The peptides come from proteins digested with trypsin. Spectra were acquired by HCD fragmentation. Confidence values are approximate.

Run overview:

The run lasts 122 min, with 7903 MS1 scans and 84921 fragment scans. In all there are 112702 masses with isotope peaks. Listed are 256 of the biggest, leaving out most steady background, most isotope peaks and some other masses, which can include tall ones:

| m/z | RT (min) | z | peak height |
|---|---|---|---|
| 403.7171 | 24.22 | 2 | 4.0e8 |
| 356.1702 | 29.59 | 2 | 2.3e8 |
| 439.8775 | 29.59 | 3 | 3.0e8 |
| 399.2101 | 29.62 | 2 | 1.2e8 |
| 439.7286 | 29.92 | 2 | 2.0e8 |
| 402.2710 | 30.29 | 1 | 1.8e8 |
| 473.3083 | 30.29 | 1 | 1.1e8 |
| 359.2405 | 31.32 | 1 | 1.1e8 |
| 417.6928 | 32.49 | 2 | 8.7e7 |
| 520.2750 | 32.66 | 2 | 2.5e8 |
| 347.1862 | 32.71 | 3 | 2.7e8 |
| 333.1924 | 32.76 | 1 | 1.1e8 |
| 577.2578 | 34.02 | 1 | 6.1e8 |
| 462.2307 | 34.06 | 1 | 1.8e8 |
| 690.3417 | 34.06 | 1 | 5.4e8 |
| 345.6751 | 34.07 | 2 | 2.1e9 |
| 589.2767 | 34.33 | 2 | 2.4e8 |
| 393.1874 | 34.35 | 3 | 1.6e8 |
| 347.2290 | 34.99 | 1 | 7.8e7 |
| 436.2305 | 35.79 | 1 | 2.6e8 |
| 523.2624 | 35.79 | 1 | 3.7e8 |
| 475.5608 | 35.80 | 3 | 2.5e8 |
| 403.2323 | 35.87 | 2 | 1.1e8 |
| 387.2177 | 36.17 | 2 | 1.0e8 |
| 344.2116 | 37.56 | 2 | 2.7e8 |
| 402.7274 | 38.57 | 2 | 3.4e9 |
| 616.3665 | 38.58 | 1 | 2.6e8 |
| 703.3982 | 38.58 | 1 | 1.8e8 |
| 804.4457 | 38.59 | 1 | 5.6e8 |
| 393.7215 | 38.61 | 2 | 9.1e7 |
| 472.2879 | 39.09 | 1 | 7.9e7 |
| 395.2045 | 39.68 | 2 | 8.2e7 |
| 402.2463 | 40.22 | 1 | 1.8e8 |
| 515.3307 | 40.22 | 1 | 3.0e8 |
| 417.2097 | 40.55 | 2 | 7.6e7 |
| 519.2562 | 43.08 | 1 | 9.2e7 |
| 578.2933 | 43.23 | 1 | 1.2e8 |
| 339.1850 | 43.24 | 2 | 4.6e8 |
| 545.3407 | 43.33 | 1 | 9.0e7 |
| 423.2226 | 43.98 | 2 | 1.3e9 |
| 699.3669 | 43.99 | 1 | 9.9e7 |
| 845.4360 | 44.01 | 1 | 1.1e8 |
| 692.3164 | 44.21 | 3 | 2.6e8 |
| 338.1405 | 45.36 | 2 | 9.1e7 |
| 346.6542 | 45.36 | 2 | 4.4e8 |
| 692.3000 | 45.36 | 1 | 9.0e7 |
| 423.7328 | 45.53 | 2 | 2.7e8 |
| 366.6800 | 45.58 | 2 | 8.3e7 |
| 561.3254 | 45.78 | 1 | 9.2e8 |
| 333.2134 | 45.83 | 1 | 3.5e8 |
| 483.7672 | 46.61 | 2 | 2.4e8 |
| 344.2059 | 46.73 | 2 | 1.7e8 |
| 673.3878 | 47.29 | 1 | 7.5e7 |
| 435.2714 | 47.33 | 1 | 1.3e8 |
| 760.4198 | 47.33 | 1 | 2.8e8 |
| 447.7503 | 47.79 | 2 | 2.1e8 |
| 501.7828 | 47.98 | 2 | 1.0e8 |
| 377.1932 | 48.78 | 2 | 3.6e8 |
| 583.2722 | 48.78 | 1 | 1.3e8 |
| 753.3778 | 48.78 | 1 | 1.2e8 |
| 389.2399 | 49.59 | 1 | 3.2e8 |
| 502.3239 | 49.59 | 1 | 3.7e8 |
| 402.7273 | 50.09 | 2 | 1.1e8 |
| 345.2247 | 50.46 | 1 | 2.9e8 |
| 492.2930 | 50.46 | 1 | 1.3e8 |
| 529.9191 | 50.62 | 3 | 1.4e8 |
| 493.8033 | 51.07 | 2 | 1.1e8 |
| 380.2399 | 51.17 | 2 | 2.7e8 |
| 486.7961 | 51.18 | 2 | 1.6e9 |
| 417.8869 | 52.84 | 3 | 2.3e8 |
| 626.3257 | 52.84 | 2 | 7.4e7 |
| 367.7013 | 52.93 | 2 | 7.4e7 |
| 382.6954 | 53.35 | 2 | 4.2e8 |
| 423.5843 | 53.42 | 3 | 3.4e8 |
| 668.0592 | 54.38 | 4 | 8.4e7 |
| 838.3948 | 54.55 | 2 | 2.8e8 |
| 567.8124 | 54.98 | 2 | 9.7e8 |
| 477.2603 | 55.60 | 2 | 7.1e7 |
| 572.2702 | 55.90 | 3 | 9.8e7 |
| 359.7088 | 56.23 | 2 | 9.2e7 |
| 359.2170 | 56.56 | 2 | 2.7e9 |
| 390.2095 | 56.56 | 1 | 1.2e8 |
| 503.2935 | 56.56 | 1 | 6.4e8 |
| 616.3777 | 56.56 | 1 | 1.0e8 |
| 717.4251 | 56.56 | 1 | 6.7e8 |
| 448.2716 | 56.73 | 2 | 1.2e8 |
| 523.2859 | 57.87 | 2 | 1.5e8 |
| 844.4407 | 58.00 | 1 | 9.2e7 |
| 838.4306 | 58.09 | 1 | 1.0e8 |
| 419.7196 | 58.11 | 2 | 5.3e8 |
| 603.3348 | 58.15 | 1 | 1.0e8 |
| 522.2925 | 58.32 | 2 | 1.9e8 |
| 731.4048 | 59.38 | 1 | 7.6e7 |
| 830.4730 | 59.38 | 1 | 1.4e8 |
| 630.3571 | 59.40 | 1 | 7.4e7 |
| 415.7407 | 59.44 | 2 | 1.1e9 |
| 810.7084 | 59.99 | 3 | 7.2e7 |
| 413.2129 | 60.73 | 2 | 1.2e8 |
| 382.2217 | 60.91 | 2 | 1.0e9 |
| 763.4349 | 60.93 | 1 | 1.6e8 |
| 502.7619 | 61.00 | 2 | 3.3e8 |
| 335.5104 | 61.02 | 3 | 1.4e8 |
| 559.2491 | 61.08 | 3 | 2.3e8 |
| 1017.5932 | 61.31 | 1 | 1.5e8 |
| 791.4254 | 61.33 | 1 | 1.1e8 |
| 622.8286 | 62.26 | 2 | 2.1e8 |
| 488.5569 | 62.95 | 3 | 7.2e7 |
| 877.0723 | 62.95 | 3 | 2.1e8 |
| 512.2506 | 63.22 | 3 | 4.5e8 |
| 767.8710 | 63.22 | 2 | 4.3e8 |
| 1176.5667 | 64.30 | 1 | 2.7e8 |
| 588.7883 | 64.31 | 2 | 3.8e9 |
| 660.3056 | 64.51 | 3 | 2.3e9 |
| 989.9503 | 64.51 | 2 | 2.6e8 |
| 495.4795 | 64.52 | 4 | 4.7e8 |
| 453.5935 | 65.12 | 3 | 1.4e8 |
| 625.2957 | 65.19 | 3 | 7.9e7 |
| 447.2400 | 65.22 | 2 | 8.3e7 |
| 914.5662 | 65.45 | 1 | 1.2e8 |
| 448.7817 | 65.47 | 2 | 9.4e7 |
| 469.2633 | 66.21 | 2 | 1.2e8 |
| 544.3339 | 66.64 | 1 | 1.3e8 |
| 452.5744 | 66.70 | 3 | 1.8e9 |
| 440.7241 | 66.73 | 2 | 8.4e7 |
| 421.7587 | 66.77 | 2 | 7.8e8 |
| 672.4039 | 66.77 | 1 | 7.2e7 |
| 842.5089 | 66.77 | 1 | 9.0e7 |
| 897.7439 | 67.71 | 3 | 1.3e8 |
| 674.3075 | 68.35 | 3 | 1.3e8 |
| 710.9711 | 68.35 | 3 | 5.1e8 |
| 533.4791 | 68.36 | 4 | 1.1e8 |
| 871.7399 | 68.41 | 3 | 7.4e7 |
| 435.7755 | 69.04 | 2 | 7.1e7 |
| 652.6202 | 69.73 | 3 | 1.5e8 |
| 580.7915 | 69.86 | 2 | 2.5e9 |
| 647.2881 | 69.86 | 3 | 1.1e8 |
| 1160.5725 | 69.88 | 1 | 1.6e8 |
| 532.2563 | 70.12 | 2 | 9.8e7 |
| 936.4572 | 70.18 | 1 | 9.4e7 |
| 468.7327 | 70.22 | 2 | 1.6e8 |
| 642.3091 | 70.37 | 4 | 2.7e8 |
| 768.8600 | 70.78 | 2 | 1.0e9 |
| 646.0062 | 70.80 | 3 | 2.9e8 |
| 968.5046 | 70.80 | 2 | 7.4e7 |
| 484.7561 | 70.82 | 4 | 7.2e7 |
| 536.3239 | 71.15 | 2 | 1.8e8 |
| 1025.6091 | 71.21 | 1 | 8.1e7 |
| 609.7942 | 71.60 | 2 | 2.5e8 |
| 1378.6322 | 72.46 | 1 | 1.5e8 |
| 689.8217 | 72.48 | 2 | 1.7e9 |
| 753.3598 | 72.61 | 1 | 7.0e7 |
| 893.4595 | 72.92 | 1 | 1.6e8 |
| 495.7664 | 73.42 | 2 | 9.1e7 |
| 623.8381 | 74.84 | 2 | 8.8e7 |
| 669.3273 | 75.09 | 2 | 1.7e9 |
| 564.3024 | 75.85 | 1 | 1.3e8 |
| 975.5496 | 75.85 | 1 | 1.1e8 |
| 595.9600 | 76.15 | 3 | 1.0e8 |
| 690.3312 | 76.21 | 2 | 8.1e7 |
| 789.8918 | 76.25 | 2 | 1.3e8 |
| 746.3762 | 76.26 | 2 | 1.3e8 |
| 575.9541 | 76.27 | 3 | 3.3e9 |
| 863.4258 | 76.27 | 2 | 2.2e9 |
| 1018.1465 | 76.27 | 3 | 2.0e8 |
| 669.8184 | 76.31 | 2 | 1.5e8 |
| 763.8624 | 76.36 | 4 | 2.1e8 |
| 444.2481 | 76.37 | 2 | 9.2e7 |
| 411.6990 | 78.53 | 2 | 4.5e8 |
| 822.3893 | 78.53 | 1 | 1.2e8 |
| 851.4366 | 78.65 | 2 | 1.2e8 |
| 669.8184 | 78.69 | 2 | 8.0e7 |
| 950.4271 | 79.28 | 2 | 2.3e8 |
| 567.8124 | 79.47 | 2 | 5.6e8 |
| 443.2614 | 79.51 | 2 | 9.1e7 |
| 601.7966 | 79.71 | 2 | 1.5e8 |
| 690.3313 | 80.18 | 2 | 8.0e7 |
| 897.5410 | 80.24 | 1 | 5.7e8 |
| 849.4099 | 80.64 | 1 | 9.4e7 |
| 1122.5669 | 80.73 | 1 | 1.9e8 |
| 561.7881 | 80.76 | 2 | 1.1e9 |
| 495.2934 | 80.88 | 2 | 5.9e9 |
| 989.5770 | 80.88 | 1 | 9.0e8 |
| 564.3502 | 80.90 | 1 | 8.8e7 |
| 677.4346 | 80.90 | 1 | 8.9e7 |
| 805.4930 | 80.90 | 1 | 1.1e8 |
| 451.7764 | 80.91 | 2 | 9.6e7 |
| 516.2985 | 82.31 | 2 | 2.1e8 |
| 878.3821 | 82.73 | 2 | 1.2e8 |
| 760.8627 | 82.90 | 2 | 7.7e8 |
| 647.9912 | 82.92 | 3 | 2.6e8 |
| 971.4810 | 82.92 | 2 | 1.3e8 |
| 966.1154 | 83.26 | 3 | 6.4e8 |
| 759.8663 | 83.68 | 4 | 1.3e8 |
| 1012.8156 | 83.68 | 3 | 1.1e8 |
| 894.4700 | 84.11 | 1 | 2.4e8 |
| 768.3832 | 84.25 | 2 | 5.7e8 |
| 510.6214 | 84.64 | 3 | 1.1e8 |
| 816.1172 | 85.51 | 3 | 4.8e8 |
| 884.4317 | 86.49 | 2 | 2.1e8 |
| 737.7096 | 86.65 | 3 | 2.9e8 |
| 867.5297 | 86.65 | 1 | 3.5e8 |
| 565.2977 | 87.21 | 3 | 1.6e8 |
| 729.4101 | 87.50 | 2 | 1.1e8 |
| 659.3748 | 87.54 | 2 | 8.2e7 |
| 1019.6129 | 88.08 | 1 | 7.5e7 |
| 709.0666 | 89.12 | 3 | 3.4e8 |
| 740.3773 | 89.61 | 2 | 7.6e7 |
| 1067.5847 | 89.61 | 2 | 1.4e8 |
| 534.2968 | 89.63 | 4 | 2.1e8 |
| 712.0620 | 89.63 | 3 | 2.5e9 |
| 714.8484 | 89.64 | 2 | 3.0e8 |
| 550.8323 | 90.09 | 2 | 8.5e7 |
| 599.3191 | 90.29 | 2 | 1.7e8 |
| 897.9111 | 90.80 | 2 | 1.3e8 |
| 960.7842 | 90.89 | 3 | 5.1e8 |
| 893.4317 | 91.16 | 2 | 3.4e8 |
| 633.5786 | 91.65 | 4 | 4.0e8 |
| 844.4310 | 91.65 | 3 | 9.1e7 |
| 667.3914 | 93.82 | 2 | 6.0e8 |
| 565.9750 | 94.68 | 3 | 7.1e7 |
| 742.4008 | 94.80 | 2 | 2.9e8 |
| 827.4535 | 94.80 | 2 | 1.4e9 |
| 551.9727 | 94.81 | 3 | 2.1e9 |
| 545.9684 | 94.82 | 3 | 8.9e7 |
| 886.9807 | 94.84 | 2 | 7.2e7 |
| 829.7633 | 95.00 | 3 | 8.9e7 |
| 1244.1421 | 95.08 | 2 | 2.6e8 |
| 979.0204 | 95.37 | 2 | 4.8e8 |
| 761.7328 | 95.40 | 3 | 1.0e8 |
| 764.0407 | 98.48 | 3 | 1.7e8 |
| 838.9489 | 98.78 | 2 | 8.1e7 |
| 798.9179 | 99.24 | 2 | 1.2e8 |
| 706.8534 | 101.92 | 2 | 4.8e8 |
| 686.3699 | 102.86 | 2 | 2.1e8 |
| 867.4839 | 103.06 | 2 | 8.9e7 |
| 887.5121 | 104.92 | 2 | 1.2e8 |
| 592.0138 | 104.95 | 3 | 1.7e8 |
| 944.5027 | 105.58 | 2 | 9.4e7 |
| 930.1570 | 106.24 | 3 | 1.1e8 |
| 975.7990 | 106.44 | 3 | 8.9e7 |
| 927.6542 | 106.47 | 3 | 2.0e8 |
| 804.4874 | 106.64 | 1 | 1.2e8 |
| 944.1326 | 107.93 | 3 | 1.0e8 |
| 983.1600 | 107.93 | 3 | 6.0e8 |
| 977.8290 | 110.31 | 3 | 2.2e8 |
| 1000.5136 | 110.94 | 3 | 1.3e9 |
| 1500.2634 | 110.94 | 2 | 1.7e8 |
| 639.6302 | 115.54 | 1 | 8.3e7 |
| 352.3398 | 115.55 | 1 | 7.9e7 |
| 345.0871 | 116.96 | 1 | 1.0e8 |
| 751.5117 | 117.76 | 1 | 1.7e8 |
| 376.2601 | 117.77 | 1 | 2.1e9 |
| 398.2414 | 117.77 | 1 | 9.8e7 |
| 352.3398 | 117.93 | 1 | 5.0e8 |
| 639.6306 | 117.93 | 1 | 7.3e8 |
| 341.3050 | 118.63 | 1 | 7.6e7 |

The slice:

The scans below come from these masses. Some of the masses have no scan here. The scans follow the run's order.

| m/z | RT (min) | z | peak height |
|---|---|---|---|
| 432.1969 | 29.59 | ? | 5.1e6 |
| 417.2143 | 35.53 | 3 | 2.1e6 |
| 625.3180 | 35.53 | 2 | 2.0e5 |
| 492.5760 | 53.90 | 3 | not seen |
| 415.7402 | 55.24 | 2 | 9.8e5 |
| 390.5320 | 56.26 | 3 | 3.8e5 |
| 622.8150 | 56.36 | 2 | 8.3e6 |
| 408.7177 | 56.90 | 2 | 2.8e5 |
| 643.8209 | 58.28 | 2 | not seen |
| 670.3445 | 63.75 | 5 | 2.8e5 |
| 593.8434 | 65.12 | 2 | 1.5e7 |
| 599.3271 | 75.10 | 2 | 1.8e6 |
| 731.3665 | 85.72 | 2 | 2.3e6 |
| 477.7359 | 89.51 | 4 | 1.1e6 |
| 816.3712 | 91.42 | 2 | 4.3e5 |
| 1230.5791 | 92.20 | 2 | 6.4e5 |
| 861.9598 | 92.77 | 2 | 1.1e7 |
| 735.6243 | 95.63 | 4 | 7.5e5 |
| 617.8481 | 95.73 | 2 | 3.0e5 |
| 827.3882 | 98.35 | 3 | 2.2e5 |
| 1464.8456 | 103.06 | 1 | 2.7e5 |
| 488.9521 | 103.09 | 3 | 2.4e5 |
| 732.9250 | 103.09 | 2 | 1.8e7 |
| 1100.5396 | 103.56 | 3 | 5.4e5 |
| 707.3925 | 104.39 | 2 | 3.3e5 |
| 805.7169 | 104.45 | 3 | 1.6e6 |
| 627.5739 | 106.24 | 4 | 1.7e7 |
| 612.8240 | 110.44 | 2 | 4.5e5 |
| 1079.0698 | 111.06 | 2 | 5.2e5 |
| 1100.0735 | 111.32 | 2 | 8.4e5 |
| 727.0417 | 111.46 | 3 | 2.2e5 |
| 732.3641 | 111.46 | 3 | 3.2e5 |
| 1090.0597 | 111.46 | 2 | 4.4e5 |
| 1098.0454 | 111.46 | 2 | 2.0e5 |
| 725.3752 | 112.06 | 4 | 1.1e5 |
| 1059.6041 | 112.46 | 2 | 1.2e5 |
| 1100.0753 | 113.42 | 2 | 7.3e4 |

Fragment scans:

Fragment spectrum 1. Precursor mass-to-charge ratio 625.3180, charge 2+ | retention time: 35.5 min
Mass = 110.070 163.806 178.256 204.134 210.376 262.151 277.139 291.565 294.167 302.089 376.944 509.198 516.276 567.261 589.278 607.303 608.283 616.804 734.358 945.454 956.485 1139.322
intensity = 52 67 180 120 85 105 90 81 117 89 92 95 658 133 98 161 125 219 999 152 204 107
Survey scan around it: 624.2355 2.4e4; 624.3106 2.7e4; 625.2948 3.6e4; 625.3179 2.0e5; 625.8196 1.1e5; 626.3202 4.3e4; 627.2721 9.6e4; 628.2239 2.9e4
Assignments:
mz,ion
110.070,immonium H
204.134,y2
277.139,b2-NH3
294.167,b2
516.276,y5
616.804,prec-NH3++
734.358,b6
945.454,b8
Rank 1: HRPEVDPNTGK
Confidence: 90%

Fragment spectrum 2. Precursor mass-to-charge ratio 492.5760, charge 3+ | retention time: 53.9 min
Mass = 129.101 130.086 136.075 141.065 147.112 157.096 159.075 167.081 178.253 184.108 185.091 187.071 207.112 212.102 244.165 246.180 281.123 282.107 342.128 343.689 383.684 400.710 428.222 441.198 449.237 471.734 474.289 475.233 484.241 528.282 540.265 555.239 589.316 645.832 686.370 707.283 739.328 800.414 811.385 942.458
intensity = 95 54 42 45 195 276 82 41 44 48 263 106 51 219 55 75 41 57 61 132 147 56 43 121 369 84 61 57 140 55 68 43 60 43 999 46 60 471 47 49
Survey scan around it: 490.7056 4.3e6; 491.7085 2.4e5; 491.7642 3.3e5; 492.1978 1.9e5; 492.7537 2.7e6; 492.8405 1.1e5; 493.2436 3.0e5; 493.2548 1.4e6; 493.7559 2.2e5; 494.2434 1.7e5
Assignments:
mz,ion
129.101,y1-H2O
130.086,y1-NH3
136.075,immonium Y
147.112,y1
159.075,a2
187.071,b2
428.222,y8++
471.734,y9++
528.282,y10++
942.458,y9
Rank 1: GEAYISHDGGQTIK
Confidence: 90%

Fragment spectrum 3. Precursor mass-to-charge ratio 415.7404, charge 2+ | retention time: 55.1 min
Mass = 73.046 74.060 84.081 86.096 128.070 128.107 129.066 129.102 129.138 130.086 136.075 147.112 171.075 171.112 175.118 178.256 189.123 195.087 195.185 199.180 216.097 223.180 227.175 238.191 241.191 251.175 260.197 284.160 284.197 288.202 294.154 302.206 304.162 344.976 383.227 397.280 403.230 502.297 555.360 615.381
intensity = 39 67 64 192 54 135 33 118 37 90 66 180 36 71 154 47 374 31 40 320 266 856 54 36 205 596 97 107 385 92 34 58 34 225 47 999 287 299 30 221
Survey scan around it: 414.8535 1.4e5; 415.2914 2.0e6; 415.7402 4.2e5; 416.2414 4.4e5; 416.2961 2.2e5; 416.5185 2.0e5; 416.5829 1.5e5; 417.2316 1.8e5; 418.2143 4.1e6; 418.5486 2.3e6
Assignments:
mz,ion
74.060,a1
86.096,immonium L/I
175.118,y1
216.097,b2
304.162,y2
403.230,y3
502.297,y4
615.381,y5
Rank 1: TNIVVER
Confidence: 99%

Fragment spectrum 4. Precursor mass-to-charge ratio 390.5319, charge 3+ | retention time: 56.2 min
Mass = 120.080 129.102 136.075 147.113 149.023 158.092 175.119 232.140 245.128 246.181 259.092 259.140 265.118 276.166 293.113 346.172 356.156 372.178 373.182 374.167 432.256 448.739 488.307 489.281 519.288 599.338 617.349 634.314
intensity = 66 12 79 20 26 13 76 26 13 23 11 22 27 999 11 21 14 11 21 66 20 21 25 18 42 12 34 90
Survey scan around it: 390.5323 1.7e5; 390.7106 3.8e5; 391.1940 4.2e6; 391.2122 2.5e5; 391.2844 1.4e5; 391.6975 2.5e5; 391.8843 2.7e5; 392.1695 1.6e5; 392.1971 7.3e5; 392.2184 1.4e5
Assignments:
mz,ion
158.092,y1-NH3
175.119,y1
265.118,y5-NH3++
448.739,y8++
Rank 1: SWRPPQAGDR
Confidence: 60%
Not ruled out: something else (40%)

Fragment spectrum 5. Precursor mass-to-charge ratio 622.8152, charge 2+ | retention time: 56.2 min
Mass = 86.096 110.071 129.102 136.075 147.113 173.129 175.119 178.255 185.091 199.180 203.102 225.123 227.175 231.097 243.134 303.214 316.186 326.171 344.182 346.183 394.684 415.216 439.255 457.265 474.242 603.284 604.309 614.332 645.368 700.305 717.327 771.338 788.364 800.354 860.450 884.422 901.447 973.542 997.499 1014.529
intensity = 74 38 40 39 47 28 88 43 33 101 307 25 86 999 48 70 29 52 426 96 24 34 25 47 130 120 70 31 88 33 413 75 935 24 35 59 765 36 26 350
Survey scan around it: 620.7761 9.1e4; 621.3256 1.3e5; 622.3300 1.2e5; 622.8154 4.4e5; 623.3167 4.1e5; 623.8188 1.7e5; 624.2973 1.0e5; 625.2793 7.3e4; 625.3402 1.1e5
Assignments:
mz,ion
86.096,immonium L/I
175.119,y1
199.180,int. IL-CO
203.102,a2
225.123,int. EI-H2O
227.175,int. IL
231.097,b2
243.134,int. EI
316.186,a3
326.171,b3-H2O
344.182,b3
346.183,y3
394.684,y7++
439.255,b4-H2O
457.265,b4
474.242,y4
603.284,y5
700.305,y6-NH3
717.327,y6
771.338,y7-NH3
788.364,y7
884.422,y8-NH3
901.447,y8
997.499,y9-NH3
1014.529,y9
Rank 1: TEILANEQGNR
Confidence: 99%

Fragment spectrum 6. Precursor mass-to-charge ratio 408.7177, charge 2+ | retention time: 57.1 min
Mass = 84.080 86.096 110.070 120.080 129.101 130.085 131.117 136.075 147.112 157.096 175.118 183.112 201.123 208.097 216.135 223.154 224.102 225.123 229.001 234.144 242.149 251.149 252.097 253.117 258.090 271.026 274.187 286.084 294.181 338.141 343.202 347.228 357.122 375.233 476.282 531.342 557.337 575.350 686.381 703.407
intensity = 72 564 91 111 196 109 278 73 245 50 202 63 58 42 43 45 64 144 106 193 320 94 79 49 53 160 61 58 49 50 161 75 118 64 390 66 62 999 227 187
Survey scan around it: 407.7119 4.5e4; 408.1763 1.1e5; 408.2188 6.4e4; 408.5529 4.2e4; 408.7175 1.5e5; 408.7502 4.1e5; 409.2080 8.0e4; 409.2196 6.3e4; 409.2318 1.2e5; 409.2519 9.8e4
Assignments:
mz,ion
84.080,immonium K-NH3
86.096,immonium L/I
129.101,y1-H2O
130.085,y1-NH3
147.112,y1
216.135,y2-H2O
234.144,y2
258.090,a2
286.084,b2
347.228,y3
357.122,b3
531.342,y5
Rank 1: [-17.0265]-QC[+71.0371]ALISK
Confidence: 90%

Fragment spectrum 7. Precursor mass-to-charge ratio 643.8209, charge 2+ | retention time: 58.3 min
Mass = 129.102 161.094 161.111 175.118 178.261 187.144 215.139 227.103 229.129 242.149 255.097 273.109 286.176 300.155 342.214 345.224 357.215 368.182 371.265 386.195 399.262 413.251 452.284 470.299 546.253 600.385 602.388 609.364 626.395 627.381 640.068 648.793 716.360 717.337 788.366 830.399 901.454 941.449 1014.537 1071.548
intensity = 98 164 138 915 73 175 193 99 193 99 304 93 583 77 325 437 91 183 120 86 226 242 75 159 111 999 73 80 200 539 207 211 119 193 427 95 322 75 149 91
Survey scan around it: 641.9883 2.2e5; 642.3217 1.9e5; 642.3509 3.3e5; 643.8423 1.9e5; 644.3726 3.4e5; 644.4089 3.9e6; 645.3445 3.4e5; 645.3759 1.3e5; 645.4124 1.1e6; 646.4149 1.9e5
Compared with scan 5, this peptide measures about 42.01 Da heavier. Recurring here: that scan's y1, y6, y7, y8 and y9. Shifted by that mass: that scan's b2 to 273.109, b3 to 386.195.
Assignments:
mz,ion
175.118,y1
255.097,b2-H2O
273.109,b2
368.182,b3-H2O
386.195,b3
717.337,y6
788.366,y7
901.454,y8
941.449,b8
1014.537,y9
Rank 1: (+42.01)-TEILANEQGNR
Confidence: 70%
Not ruled out: something else (30%)

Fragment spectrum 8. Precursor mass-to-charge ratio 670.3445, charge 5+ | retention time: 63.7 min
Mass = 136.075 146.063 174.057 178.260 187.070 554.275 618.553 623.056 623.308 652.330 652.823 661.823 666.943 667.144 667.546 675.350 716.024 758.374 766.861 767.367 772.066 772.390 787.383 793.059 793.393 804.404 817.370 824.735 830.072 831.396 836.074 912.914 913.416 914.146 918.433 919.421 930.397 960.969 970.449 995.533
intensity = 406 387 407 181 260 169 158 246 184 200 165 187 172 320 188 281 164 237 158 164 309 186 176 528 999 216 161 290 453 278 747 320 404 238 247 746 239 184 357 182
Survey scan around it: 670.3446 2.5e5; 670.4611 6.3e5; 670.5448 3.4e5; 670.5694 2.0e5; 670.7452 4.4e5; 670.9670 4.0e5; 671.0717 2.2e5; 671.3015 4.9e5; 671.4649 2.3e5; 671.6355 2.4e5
Assignments:
mz,ion
652.330,b11-NH3++
666.943,prec-NH3^5
667.144,prec-NH3^5 13C
675.350,y6
766.861,b13-NH3++
767.367,b13-NH3++ 13C
804.404,y7
817.370,b7-NH3
919.421,y8
Rank 1: QQSHQPQVLHHQTSLKPIQNVDEGC[+71.0371]ISPK
Confidence: 60%
Not ruled out: something else (40%)

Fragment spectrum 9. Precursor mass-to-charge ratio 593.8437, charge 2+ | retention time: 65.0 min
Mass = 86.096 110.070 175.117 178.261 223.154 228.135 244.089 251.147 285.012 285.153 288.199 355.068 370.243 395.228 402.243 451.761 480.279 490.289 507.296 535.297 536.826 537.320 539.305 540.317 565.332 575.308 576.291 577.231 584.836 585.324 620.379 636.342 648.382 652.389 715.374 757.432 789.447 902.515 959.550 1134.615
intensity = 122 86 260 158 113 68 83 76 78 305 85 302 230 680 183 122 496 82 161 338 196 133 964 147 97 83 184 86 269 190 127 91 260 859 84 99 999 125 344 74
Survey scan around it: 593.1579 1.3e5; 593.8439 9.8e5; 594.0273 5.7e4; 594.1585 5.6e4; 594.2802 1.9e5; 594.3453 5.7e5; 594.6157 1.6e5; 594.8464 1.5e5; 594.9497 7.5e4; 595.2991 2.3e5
Assignments:
mz,ion
86.096,immonium L/I
110.070,immonium H
175.117,y1
223.154,int. LH-CO
228.135,b3
251.147,int. LH
285.153,b4
288.199,y2
395.228,y6++
402.243,y3
451.761,y7++
480.279,y8++
535.297,b6
536.826,y9++
539.305,y4
565.332,y10++
584.836,prec-H2O++
585.324,prec-NH3++
648.382,b7
652.389,y5
789.447,y6
902.515,y7
959.550,y8
Rank 1: GGIGLHIHNIR
Confidence: 99%

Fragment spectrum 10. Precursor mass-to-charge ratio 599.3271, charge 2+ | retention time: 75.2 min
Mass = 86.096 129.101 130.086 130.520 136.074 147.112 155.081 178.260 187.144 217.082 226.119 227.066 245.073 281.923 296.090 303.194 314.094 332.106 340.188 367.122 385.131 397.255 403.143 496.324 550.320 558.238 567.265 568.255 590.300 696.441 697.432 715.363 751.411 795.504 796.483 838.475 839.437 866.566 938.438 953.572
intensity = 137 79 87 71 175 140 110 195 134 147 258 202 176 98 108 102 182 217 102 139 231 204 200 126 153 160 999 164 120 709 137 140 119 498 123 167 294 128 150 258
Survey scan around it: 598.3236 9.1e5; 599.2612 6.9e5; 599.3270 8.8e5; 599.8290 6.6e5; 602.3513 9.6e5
Assignments:
mz,ion
86.096,immonium L/I
129.101,y1-H2O
130.086,y1-NH3
147.112,y1
217.082,a2
227.066,b2-H2O
245.073,b2
314.094,b3-H2O
332.106,b3
385.131,b4-H2O
397.255,y3
403.143,b4
496.324,y4
696.441,y6
795.504,y7
938.438,b9
953.572,y9
Rank 1: (+42.01)-SDSAVSIVHLK
Confidence: 90%

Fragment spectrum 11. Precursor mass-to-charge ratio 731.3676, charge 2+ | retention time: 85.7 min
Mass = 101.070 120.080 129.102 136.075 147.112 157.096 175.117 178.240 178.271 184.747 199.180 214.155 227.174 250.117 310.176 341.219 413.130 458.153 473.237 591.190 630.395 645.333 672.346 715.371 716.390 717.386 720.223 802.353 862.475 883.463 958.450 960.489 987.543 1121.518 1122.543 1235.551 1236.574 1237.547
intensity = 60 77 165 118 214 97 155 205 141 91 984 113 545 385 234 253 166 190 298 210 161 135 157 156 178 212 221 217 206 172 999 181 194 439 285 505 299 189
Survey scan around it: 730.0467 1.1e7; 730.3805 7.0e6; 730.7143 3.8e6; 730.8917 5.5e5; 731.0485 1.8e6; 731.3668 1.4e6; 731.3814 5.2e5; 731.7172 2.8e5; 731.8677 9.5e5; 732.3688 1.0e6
Assignments:
mz,ion
129.102,y1-H2O
136.075,immonium Y
147.112,y1
157.096,int. GV
199.180,a2
227.174,b2
310.176,y2
341.219,b3
473.237,y3
802.353,y6
958.450,y8
1121.518,y9
1235.551,y10
Rank 1: LLNYGVDDVYYK
Confidence: 99%

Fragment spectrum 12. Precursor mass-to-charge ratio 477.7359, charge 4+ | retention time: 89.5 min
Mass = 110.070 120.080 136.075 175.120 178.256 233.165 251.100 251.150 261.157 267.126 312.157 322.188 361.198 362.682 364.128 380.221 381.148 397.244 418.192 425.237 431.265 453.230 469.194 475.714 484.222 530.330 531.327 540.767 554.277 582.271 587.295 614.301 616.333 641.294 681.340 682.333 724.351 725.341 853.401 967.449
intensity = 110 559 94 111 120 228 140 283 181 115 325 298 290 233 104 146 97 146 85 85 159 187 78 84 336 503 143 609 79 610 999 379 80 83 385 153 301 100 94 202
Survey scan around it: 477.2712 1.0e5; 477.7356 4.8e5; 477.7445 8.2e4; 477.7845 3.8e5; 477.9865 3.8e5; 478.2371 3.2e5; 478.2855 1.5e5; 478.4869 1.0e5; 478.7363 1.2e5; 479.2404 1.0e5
Assignments:
mz,ion
110.070,immonium H
120.080,immonium F
175.120,y1
251.150,b2
322.188,b3
361.198,y2
362.682,y5++
418.192,y6-H2O++
425.237,a4
453.230,b4
475.714,y7-NH3++
484.222,y7++
540.767,y8++
554.277,a5
582.271,b5
587.295,y4
614.301,y9++
681.340,b6
724.351,y5
853.401,y6
967.449,y7
Rank 1: LHAMEVFLNEHPEWR
Confidence: 99%

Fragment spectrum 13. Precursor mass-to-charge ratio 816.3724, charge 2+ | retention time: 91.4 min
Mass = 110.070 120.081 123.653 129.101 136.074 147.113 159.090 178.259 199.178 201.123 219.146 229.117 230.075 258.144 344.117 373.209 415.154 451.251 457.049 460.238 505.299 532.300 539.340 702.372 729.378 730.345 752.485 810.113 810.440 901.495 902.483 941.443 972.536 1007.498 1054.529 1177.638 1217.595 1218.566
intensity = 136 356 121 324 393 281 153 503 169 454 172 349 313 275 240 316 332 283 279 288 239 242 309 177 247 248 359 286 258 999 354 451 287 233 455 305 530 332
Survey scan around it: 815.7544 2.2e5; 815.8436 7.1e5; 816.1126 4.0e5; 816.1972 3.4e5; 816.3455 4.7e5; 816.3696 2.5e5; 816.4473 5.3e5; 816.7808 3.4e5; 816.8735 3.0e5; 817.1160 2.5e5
Assignments:
mz,ion
120.081,immonium F
129.101,y1-H2O
136.074,immonium Y
147.113,y1
230.075,b2
258.144,int. GLS
344.117,b3
415.154,b4
505.299,y5
941.443,y8
1054.529,y9
1217.595,y10
Rank 1: NDNAYLC[+71.0371]DFGLSTK
Confidence: 90%

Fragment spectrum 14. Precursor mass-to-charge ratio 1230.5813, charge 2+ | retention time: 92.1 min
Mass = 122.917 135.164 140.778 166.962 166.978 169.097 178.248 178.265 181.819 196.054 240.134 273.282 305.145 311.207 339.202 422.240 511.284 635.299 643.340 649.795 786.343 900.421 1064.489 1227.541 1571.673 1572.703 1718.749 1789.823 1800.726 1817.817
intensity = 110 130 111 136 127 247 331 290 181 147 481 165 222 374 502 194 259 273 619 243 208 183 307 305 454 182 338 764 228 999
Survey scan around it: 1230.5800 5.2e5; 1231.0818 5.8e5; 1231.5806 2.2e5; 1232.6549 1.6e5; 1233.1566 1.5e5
Assignments:
mz,ion
169.097,int. PA
240.134,int. PAA
305.145,y3
339.202,int. VPAA
511.284,int. PAAVTA
635.299,b5
643.340,y7
649.795,b12++
786.343,b15++
1064.489,b10
1227.541,b11
1571.673,b15
1718.749,b16
1789.823,a17
1817.817,b17
Rank 1: RPSYMPSSASYAASDFVPAAVTAN
Confidence: 90%

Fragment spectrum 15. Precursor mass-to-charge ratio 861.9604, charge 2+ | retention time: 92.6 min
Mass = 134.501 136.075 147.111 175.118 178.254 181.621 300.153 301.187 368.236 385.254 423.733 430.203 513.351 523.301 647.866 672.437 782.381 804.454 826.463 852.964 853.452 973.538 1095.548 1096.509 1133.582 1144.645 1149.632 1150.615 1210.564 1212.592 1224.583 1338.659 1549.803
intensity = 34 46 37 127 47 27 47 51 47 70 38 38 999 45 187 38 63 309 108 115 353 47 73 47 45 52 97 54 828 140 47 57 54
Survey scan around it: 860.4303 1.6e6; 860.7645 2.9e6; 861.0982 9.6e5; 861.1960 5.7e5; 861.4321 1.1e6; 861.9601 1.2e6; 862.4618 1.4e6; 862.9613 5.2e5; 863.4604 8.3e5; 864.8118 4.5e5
Assignments:
mz,ion
175.118,y1
300.153,b3
368.236,y3-NH3
385.254,y3
513.351,y4
647.866,y11++
804.454,y14++
826.463,y7
852.964,prec-H2O++
853.452,prec-NH3++
1095.548,b10
1149.632,y10-NH3
1210.564,b11
1338.659,b12
Rank 1: DAIEQPSRPTDKPLR
Confidence: 99%

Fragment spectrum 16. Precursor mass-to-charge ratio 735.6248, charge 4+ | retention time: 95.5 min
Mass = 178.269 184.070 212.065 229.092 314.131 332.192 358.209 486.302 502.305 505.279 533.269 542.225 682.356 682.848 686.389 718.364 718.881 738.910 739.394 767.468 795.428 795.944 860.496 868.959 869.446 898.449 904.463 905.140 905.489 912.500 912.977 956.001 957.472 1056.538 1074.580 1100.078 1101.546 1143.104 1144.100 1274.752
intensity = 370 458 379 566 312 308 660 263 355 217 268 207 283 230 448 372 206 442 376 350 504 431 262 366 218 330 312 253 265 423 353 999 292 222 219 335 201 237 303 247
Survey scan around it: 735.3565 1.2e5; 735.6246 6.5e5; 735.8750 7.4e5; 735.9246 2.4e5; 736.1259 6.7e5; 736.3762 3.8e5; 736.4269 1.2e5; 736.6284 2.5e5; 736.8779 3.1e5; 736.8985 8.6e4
Assignments:
mz,ion
212.065,b2-NH3
229.092,b2
358.209,y3
486.302,y4
542.225,b5
682.356,y12++
767.468,y7
795.428,y14++
868.959,y15++
904.463,y25+++
912.500,y16++
956.001,y17++
1143.104,y21++
Rank 1: NNPDTLSSSLSSFILSNHEEPAIKPNK
Confidence: 90%

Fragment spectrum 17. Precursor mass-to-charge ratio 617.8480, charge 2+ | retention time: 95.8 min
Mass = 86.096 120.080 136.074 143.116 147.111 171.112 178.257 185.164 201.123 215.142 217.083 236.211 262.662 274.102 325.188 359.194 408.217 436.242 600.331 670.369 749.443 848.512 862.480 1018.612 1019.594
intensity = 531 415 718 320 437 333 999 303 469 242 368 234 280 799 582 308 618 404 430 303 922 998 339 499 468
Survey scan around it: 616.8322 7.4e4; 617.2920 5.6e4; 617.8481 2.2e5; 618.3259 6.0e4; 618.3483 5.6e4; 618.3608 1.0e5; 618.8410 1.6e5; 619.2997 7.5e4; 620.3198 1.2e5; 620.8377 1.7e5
Assignments:
mz,ion
86.096,immonium L/I
147.111,y1
171.112,int. GL
201.123,int. SL
215.142,int. LT
217.083,b2
274.102,b3
436.242,y4
749.443,y7
848.512,y8
1018.612,y10
Rank 1: TDGLVSLLTTSK
Confidence: 99%

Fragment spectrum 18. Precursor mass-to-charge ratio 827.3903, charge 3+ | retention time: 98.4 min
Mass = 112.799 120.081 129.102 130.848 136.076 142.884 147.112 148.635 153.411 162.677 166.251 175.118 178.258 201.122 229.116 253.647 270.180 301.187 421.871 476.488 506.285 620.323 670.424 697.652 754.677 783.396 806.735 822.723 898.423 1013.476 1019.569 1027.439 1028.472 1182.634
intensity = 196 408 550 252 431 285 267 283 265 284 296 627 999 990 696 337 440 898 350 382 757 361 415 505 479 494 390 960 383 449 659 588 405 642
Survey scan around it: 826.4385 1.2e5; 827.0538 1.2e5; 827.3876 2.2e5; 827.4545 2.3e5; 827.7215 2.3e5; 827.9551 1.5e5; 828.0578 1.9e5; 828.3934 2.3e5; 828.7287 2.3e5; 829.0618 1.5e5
Assignments:
mz,ion
120.081,immonium F
136.076,immonium Y
175.118,y1
201.122,a2
229.116,b2
253.647,y4++
506.285,y4
620.323,y5
783.396,y6
898.423,y7
1027.439,y8
Rank 1: DIDDFKLTDFEIEDYNPHPR with an M+1 precursor
Confidence: 85%
Not ruled out: something else (15%)

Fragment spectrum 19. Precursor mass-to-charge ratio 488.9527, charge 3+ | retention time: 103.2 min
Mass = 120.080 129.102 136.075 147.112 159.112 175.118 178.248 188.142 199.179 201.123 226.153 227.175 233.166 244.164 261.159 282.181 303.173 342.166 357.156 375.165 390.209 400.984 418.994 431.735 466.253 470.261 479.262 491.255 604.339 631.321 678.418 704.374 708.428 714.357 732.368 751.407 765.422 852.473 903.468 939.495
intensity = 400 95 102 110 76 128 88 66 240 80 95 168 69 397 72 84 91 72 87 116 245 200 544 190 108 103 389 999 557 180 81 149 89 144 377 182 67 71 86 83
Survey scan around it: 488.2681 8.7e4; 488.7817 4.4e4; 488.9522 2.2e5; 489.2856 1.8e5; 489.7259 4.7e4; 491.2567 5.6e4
Assignments:
mz,ion
120.080,immonium F
175.118,y1
199.179,a2
201.123,int. LS
227.175,b2
233.166,int. FI-CO
261.159,int. FI
303.173,y2
390.209,y3
491.255,y4
604.339,y5
751.407,y6
939.495,y8
Rank 1: ILLSVSTFITSQR
Confidence: 99%

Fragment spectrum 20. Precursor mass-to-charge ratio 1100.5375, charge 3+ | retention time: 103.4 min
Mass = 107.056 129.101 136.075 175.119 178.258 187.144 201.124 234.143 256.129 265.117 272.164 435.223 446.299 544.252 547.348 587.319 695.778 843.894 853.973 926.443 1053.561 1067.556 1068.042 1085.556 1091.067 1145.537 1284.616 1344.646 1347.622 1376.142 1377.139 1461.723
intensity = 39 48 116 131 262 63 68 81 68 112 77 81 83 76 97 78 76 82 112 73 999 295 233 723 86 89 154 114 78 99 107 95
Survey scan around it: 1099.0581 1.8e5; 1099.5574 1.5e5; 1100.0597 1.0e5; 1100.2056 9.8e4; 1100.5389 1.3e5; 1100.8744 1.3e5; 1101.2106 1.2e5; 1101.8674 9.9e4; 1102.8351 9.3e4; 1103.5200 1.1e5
Assignments:
mz,ion
129.101,y1-H2O
136.075,immonium Y
234.143,y2
265.117,b2
435.223,b4
446.299,y4
547.348,y5
587.319,b6-H2O
1347.622,y23++
1376.142,y24++
Rank 1: YTIGLGQTNMSFVNDREDIYSM(+15.99)SLTVLSK with an M+1 precursor
Confidence: 50%
Not ruled out: YTIGLGQTNM(+15.99)SFVNDREDIYSMSLTVLSK with an M+1 precursor (40%)
Too few site-determining ions to place the modification firmly.

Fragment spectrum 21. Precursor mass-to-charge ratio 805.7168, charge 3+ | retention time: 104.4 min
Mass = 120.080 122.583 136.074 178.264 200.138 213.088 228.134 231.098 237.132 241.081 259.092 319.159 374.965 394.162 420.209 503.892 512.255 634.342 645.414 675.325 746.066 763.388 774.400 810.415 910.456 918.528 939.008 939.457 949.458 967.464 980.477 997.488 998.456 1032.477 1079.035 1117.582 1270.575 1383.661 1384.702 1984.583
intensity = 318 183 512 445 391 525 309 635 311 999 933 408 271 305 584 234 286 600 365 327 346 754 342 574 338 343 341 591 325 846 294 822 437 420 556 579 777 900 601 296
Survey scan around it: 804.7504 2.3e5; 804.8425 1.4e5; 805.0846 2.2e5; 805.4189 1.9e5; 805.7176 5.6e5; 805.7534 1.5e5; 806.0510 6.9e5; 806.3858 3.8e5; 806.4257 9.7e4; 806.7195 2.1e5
Assignments:
mz,ion
120.080,immonium F
136.074,immonium Y
200.138,int. VQ-CO
228.134,int. VQ
231.098,a2
241.081,b2-H2O
259.092,b2
319.159,y3
394.162,a3
420.209,y4
634.342,y6
763.388,y7
810.415,y15++
910.456,y8
939.457,y17-NH3++
949.458,y9-H2O
967.464,y9
997.488,y18++
998.456,b17++
1032.477,b8
1079.035,y19++
1270.575,y12
1383.661,y13
Rank 1: (+42.01)-DTYVQFHVLSDTGFETLTGDK
Confidence: 65%
Not ruled out: something else (35%)

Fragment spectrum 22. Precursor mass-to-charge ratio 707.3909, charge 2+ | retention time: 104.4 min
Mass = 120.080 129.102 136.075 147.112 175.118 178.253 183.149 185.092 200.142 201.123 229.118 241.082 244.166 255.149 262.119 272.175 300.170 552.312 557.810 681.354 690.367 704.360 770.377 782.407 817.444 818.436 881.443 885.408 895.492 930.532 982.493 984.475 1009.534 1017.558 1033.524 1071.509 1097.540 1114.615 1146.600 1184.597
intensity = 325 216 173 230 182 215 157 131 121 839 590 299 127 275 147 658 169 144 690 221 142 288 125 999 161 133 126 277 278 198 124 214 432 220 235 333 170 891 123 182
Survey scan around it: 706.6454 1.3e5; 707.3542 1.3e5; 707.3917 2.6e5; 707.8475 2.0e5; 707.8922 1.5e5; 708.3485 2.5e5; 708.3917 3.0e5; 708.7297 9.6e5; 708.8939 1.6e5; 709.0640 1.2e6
Assignments:
mz,ion
129.102,y1-H2O
147.112,y1
272.175,a2
300.170,b2
557.810,y10++
704.360,y6
817.444,y7
930.532,y8
1017.558,y9
1114.615,y10
Rank 1: WLPSLLSNIENK
Confidence: 99%
Probable second peptide in the scan: DILSVDYTDIMK/2 at m/z 706.85, with b2 229.118, y6 770.377, y7 885.408, y8 984.475, y9 1071.509, y10 1184.597

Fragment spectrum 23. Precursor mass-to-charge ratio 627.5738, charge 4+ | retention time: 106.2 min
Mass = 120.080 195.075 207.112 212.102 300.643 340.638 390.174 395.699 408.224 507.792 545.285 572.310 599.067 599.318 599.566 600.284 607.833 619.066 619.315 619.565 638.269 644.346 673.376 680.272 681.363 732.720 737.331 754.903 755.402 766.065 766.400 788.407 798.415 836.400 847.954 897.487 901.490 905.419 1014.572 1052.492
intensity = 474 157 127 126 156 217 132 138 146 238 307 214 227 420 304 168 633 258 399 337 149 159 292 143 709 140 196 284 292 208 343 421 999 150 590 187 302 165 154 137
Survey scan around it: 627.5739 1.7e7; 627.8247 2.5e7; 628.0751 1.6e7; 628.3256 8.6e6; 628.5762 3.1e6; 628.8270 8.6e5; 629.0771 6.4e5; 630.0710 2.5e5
Assignments:
mz,ion
120.080,immonium F
195.075,b2-NH3
212.102,b2
408.224,y3
507.792,y8++
545.285,y4
572.310,y9++
599.067,y20++++
599.318,y10-NH3++
607.833,y10++
644.346,y16+++
673.376,y5
681.363,y11++
754.903,y12++
755.402,y12++ 13C
766.065,y19+++
766.400,y19+++ 13C
788.407,y6
798.415,y13++
847.954,y14++
897.487,y15++
901.490,y7
1014.572,y8
Rank 1: NPTTYHVVSFFAELLDKHNFK
Confidence: 99%

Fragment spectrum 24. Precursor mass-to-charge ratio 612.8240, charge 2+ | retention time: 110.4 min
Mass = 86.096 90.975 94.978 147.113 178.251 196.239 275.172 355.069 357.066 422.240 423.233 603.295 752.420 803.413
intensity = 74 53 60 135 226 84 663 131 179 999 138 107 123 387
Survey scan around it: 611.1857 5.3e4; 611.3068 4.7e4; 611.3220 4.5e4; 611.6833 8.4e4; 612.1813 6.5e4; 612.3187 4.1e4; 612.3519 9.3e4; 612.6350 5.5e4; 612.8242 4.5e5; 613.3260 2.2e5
Assignments:
mz,ion
147.113,y1
275.172,y2
422.240,y3
803.413,b7
Rank 1: NKDVM(+15.99)KAFQK
Confidence: 90%

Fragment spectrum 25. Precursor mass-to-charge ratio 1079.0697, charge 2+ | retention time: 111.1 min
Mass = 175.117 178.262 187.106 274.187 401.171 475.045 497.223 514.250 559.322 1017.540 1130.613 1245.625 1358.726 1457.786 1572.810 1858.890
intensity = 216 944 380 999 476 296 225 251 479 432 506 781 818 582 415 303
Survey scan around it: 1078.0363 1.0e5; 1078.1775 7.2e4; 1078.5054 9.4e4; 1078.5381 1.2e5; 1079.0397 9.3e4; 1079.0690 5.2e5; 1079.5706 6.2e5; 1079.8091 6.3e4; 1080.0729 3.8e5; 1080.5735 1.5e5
Assignments:
mz,ion
175.117,y1
187.106,b2
274.187,y2
559.322,y5
1017.540,y9
1130.613,y10
1245.625,y11
1358.726,y12
1457.786,y13
1572.810,y14
Rank 1: SVIDGLDVLDLDETILGDVR
Confidence: 99%

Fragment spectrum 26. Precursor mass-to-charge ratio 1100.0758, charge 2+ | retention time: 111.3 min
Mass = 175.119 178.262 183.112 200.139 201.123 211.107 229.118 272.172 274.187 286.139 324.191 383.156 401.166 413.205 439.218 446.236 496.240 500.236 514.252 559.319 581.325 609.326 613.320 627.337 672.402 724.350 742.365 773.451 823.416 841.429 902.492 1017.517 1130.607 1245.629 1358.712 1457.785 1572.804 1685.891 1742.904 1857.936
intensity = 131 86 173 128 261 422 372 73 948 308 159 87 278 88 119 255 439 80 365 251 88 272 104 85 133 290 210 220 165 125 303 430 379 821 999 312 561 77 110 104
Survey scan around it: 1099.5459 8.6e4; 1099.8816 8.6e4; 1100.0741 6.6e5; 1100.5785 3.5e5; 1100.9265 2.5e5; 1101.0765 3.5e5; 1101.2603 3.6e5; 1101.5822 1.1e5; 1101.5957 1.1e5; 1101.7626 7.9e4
Assignments:
mz,ion
175.119,y1
201.123,a2
211.107,b2-H2O
229.118,b2
274.187,y2
286.139,int. IDG
324.191,b3-H2O
401.166,int. DGLD
439.218,b4-H2O
446.236,y4
496.240,b5-H2O
514.252,b5
559.319,y5
609.326,b6-H2O
627.337,b6
672.402,y6
724.350,b7-H2O
742.365,b7
773.451,y7
823.416,b8-H2O
841.429,b8
902.492,y8
1017.517,y9
1130.607,y10
1245.629,y11
1358.712,y12
1457.785,y13
1572.804,y14
1685.891,y15
1742.904,y16
1857.936,y17
Rank 1: (+42.01)-SVIDGLDVLDLDETILGDVR
Confidence: 50%
Not ruled out: something else (50%)

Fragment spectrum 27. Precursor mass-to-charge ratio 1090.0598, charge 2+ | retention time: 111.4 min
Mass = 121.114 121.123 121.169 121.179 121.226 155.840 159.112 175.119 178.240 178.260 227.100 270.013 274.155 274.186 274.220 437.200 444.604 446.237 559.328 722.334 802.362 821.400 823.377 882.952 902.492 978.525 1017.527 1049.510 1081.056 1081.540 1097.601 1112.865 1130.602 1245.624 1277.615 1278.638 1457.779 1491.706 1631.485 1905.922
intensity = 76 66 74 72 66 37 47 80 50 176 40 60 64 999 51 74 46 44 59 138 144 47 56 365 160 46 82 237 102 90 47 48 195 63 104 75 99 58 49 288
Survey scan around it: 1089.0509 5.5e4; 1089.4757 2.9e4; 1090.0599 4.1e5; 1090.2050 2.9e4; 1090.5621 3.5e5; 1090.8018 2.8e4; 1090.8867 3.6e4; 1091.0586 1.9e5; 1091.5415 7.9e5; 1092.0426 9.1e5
Relative to scan 25, this peptide measures about 21.98 Da heavier. The peaks in common include scan 25's y1, y2, y9, y10, y11 and y13.
Assignments:
mz,ion
159.112,a2
175.119,y1
274.186,y2
437.200,b4
446.237,y4
722.334,b7
821.400,b8
902.492,y8
1017.527,y9
1049.510,b10
1081.056,prec-H2O++
1081.540,prec-NH3++
1130.602,y10
1245.624,y11
1277.615,b12
1457.779,y13
1905.922,b18
Rank 1: SVIDGLDVLDLDETILGDVR plus a sodium ion in place of a proton (+21.982 Da), site not determined
Confidence: 90%

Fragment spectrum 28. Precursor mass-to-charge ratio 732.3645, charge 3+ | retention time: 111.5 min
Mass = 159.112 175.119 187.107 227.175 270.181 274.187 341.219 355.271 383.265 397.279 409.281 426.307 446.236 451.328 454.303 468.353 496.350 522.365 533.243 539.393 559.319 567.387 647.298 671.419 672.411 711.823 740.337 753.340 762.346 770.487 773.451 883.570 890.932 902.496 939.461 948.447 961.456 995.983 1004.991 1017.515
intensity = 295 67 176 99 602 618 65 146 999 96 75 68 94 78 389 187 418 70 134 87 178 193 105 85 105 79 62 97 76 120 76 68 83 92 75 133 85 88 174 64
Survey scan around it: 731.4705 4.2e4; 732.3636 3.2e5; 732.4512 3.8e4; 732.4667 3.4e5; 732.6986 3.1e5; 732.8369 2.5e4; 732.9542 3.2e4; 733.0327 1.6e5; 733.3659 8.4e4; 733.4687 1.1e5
Against scan 25, this peptide measures about 37.95 Da heavier. Shared peaks include that scan's b2, y1, y2 and y5.
Assignments:
mz,ion
159.112,a2
175.119,y1
187.107,b2
274.187,y2
446.236,y4
559.319,y5
773.451,y7
890.932,y16++
902.496,y8
948.447,y17++
995.983,y18-H2O++
1004.991,y18++
1017.515,y9
Rank 1: SVIDGLDVLDLDETILGDVR with a calcium ion in place of two protons (+37.947 Da) (unlocalised)
Confidence: 90%

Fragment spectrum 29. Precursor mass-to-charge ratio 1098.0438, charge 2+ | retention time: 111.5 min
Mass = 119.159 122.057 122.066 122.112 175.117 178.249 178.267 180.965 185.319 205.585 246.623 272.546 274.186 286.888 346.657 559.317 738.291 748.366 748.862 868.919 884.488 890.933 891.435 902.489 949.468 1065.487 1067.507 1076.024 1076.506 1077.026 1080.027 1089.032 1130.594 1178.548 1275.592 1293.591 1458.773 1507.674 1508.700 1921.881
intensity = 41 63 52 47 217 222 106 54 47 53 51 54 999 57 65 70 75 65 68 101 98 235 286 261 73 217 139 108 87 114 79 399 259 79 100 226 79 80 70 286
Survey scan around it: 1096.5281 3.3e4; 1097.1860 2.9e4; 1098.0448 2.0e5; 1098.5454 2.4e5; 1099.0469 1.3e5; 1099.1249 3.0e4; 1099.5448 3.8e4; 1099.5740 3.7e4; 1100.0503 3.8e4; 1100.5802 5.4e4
Assignments:
mz,ion
175.117,y1
274.186,y2
559.317,y5
738.291,b7
884.488,y8-H2O
902.489,y8
1065.487,b10
1089.032,prec-H2O++
1130.594,y10
1178.548,b11
1275.592,b12-H2O
1293.591,b12
1921.881,b18
Rank 1: SVIDGLDVLDLDETILGDVR with a calcium ion in place of two protons (+37.947 Da); the site is not settled
Confidence: 40%
Not ruled out: something else (60%)

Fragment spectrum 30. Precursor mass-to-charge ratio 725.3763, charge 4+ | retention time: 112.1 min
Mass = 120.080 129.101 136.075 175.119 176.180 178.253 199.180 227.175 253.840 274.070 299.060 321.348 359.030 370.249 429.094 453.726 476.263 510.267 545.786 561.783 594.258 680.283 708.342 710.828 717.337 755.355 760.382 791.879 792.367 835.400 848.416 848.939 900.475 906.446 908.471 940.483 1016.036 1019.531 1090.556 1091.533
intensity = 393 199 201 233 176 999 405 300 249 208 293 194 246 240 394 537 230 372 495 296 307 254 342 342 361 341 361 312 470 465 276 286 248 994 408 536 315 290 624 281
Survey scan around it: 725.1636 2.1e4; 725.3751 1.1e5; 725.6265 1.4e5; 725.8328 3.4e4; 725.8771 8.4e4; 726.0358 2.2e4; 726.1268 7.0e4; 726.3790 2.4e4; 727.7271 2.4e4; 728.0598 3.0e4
Assignments:
mz,ion
120.080,immonium F
175.119,y1
199.180,int. II-CO
227.175,int. II
453.726,b8++
476.263,y4-CH4SO
510.267,b9++
545.786,b10++
594.258,b5
755.355,y6
791.879,y13++
835.400,b7
848.416,y14++
906.446,b8
940.483,y16++
1016.036,b18++
1019.531,b9
1090.556,b10
Rank 1: NDNHIIQAIALLDQLDKDINTFAM(+15.99)R
Confidence: 90%

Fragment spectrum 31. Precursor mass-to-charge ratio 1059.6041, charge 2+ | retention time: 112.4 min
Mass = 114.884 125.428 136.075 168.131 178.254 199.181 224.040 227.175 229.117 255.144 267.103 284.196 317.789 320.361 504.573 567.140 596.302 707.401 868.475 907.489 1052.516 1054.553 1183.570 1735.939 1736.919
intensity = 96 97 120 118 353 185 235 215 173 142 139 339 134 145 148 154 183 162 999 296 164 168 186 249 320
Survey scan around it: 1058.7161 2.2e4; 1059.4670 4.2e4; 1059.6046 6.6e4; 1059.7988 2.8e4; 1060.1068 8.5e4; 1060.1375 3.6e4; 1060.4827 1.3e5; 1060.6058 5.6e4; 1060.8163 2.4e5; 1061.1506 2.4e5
Assignments:
mz,ion
136.075,immonium Y
199.181,a2
227.175,b2
284.196,b3
868.475,y15++
1735.939,y15
Rank 1: ILGVPPLATYSSLVLWNFK
Confidence: 60%
Not ruled out: something else (40%)

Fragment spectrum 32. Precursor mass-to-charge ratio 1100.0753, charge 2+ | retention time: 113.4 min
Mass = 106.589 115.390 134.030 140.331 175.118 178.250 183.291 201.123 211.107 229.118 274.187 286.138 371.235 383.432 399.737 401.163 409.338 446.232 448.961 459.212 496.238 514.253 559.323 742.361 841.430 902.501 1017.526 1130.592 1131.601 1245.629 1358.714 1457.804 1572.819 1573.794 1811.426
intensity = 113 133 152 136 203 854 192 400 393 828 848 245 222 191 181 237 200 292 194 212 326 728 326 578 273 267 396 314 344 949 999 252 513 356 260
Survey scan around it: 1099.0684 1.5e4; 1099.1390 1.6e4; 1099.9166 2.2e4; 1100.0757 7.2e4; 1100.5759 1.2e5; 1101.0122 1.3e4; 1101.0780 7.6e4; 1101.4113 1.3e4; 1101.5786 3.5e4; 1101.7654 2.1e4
Relative to scan 25, this peptide measures about 42.01 Da heavier. Shared peaks include scan 25's y2, y5, y9, y10, y11, y12, y13 and y14. Moved by the same mass: scan 25's b2 to 229.118.
Assignments:
mz,ion
175.118,y1
201.123,a2
211.107,b2-H2O
229.118,b2
274.187,y2
286.138,int. IDG
401.163,int. DGLD
446.232,y4
496.238,b5-H2O
514.253,b5
559.323,y5
742.361,b7
841.430,b8
902.501,y8
1017.526,y9
1130.592,y10
1131.601,y10 13C
1245.629,y11
1358.714,y12
1457.804,y13
1572.819,y14
Rank 1: (+42.01)-SVIDGLDVLDLDETILGDVR
Confidence: 85%
Not ruled out: something else (15%)

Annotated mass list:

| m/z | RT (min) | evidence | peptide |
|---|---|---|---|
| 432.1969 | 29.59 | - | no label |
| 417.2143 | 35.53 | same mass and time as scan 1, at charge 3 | HRPEVDPNTGK |
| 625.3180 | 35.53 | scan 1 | HRPEVDPNTGK |
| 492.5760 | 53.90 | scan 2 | GEAYISHDGGQTIK |
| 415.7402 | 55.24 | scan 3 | TNIVVER |
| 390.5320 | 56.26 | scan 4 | SWRPPQAGDR (uncertain) |
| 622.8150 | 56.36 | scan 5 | TEILANEQGNR |
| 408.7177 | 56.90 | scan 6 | [-17.0265]-QC[+71.0371]ALISK |
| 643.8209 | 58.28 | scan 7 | (+42.01)-TEILANEQGNR (uncertain) |
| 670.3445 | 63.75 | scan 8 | QQSHQPQVLHHQTSLKPIQNVDEGC[+71.0371]ISPK (uncertain) |
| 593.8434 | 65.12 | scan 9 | GGIGLHIHNIR |
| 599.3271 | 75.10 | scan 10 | (+42.01)-SDSAVSIVHLK |
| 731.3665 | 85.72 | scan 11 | LLNYGVDDVYYK |
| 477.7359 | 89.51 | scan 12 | LHAMEVFLNEHPEWR |
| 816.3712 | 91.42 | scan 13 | NDNAYLC[+71.0371]DFGLSTK |
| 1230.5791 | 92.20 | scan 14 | RPSYMPSSASYAASDFVPAAVTAN |
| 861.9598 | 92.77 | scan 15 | DAIEQPSRPTDKPLR |
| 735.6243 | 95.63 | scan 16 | NNPDTLSSSLSSFILSNHEEPAIKPNK |
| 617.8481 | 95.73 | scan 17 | TDGLVSLLTTSK |
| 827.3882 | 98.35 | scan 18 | DIDDFKLTDFEIEDYNPHPR with an M+1 precursor |
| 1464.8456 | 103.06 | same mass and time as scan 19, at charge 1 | ILLSVSTFITSQR |
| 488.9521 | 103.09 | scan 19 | ILLSVSTFITSQR |
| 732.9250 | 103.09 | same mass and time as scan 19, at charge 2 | ILLSVSTFITSQR |
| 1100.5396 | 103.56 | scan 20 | YTIGLGQTNMSFVNDREDIYSM(+15.99)SLTVLSK with an M+1 precursor (site uncertain) |
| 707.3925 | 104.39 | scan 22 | WLPSLLSNIENK |
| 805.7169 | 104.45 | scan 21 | (+42.01)-DTYVQFHVLSDTGFETLTGDK (uncertain) |
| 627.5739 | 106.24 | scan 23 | NPTTYHVVSFFAELLDKHNFK |
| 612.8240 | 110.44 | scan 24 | NKDVM(+15.99)KAFQK |
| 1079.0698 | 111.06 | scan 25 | SVIDGLDVLDLDETILGDVR |
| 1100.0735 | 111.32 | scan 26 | (+42.01)-SVIDGLDVLDLDETILGDVR (only a guess) |
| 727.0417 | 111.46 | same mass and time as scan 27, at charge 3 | SVIDGLDVLDLDETILGDVR with a sodium ion in place of a proton (+21.982 Da); the site is not settled |
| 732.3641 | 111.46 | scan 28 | SVIDGLDVLDLDETILGDVR plus a calcium ion in place of two protons (+37.947 Da), site not determined |
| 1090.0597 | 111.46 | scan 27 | SVIDGLDVLDLDETILGDVR with a sodium ion in place of a proton (+21.982 Da); the site is not settled |
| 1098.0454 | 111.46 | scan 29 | SVIDGLDVLDLDETILGDVR with a calcium ion in place of two protons (+37.947 Da) (unlocalised) (only a guess) |
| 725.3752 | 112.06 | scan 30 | NDNHIIQAIALLDQLDKDINTFAM(+15.99)R |
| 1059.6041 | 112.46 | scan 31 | ILGVPPLATYSSLVLWNFK (uncertain) |
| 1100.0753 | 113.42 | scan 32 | (+42.01)-SVIDGLDVLDLDETILGDVR |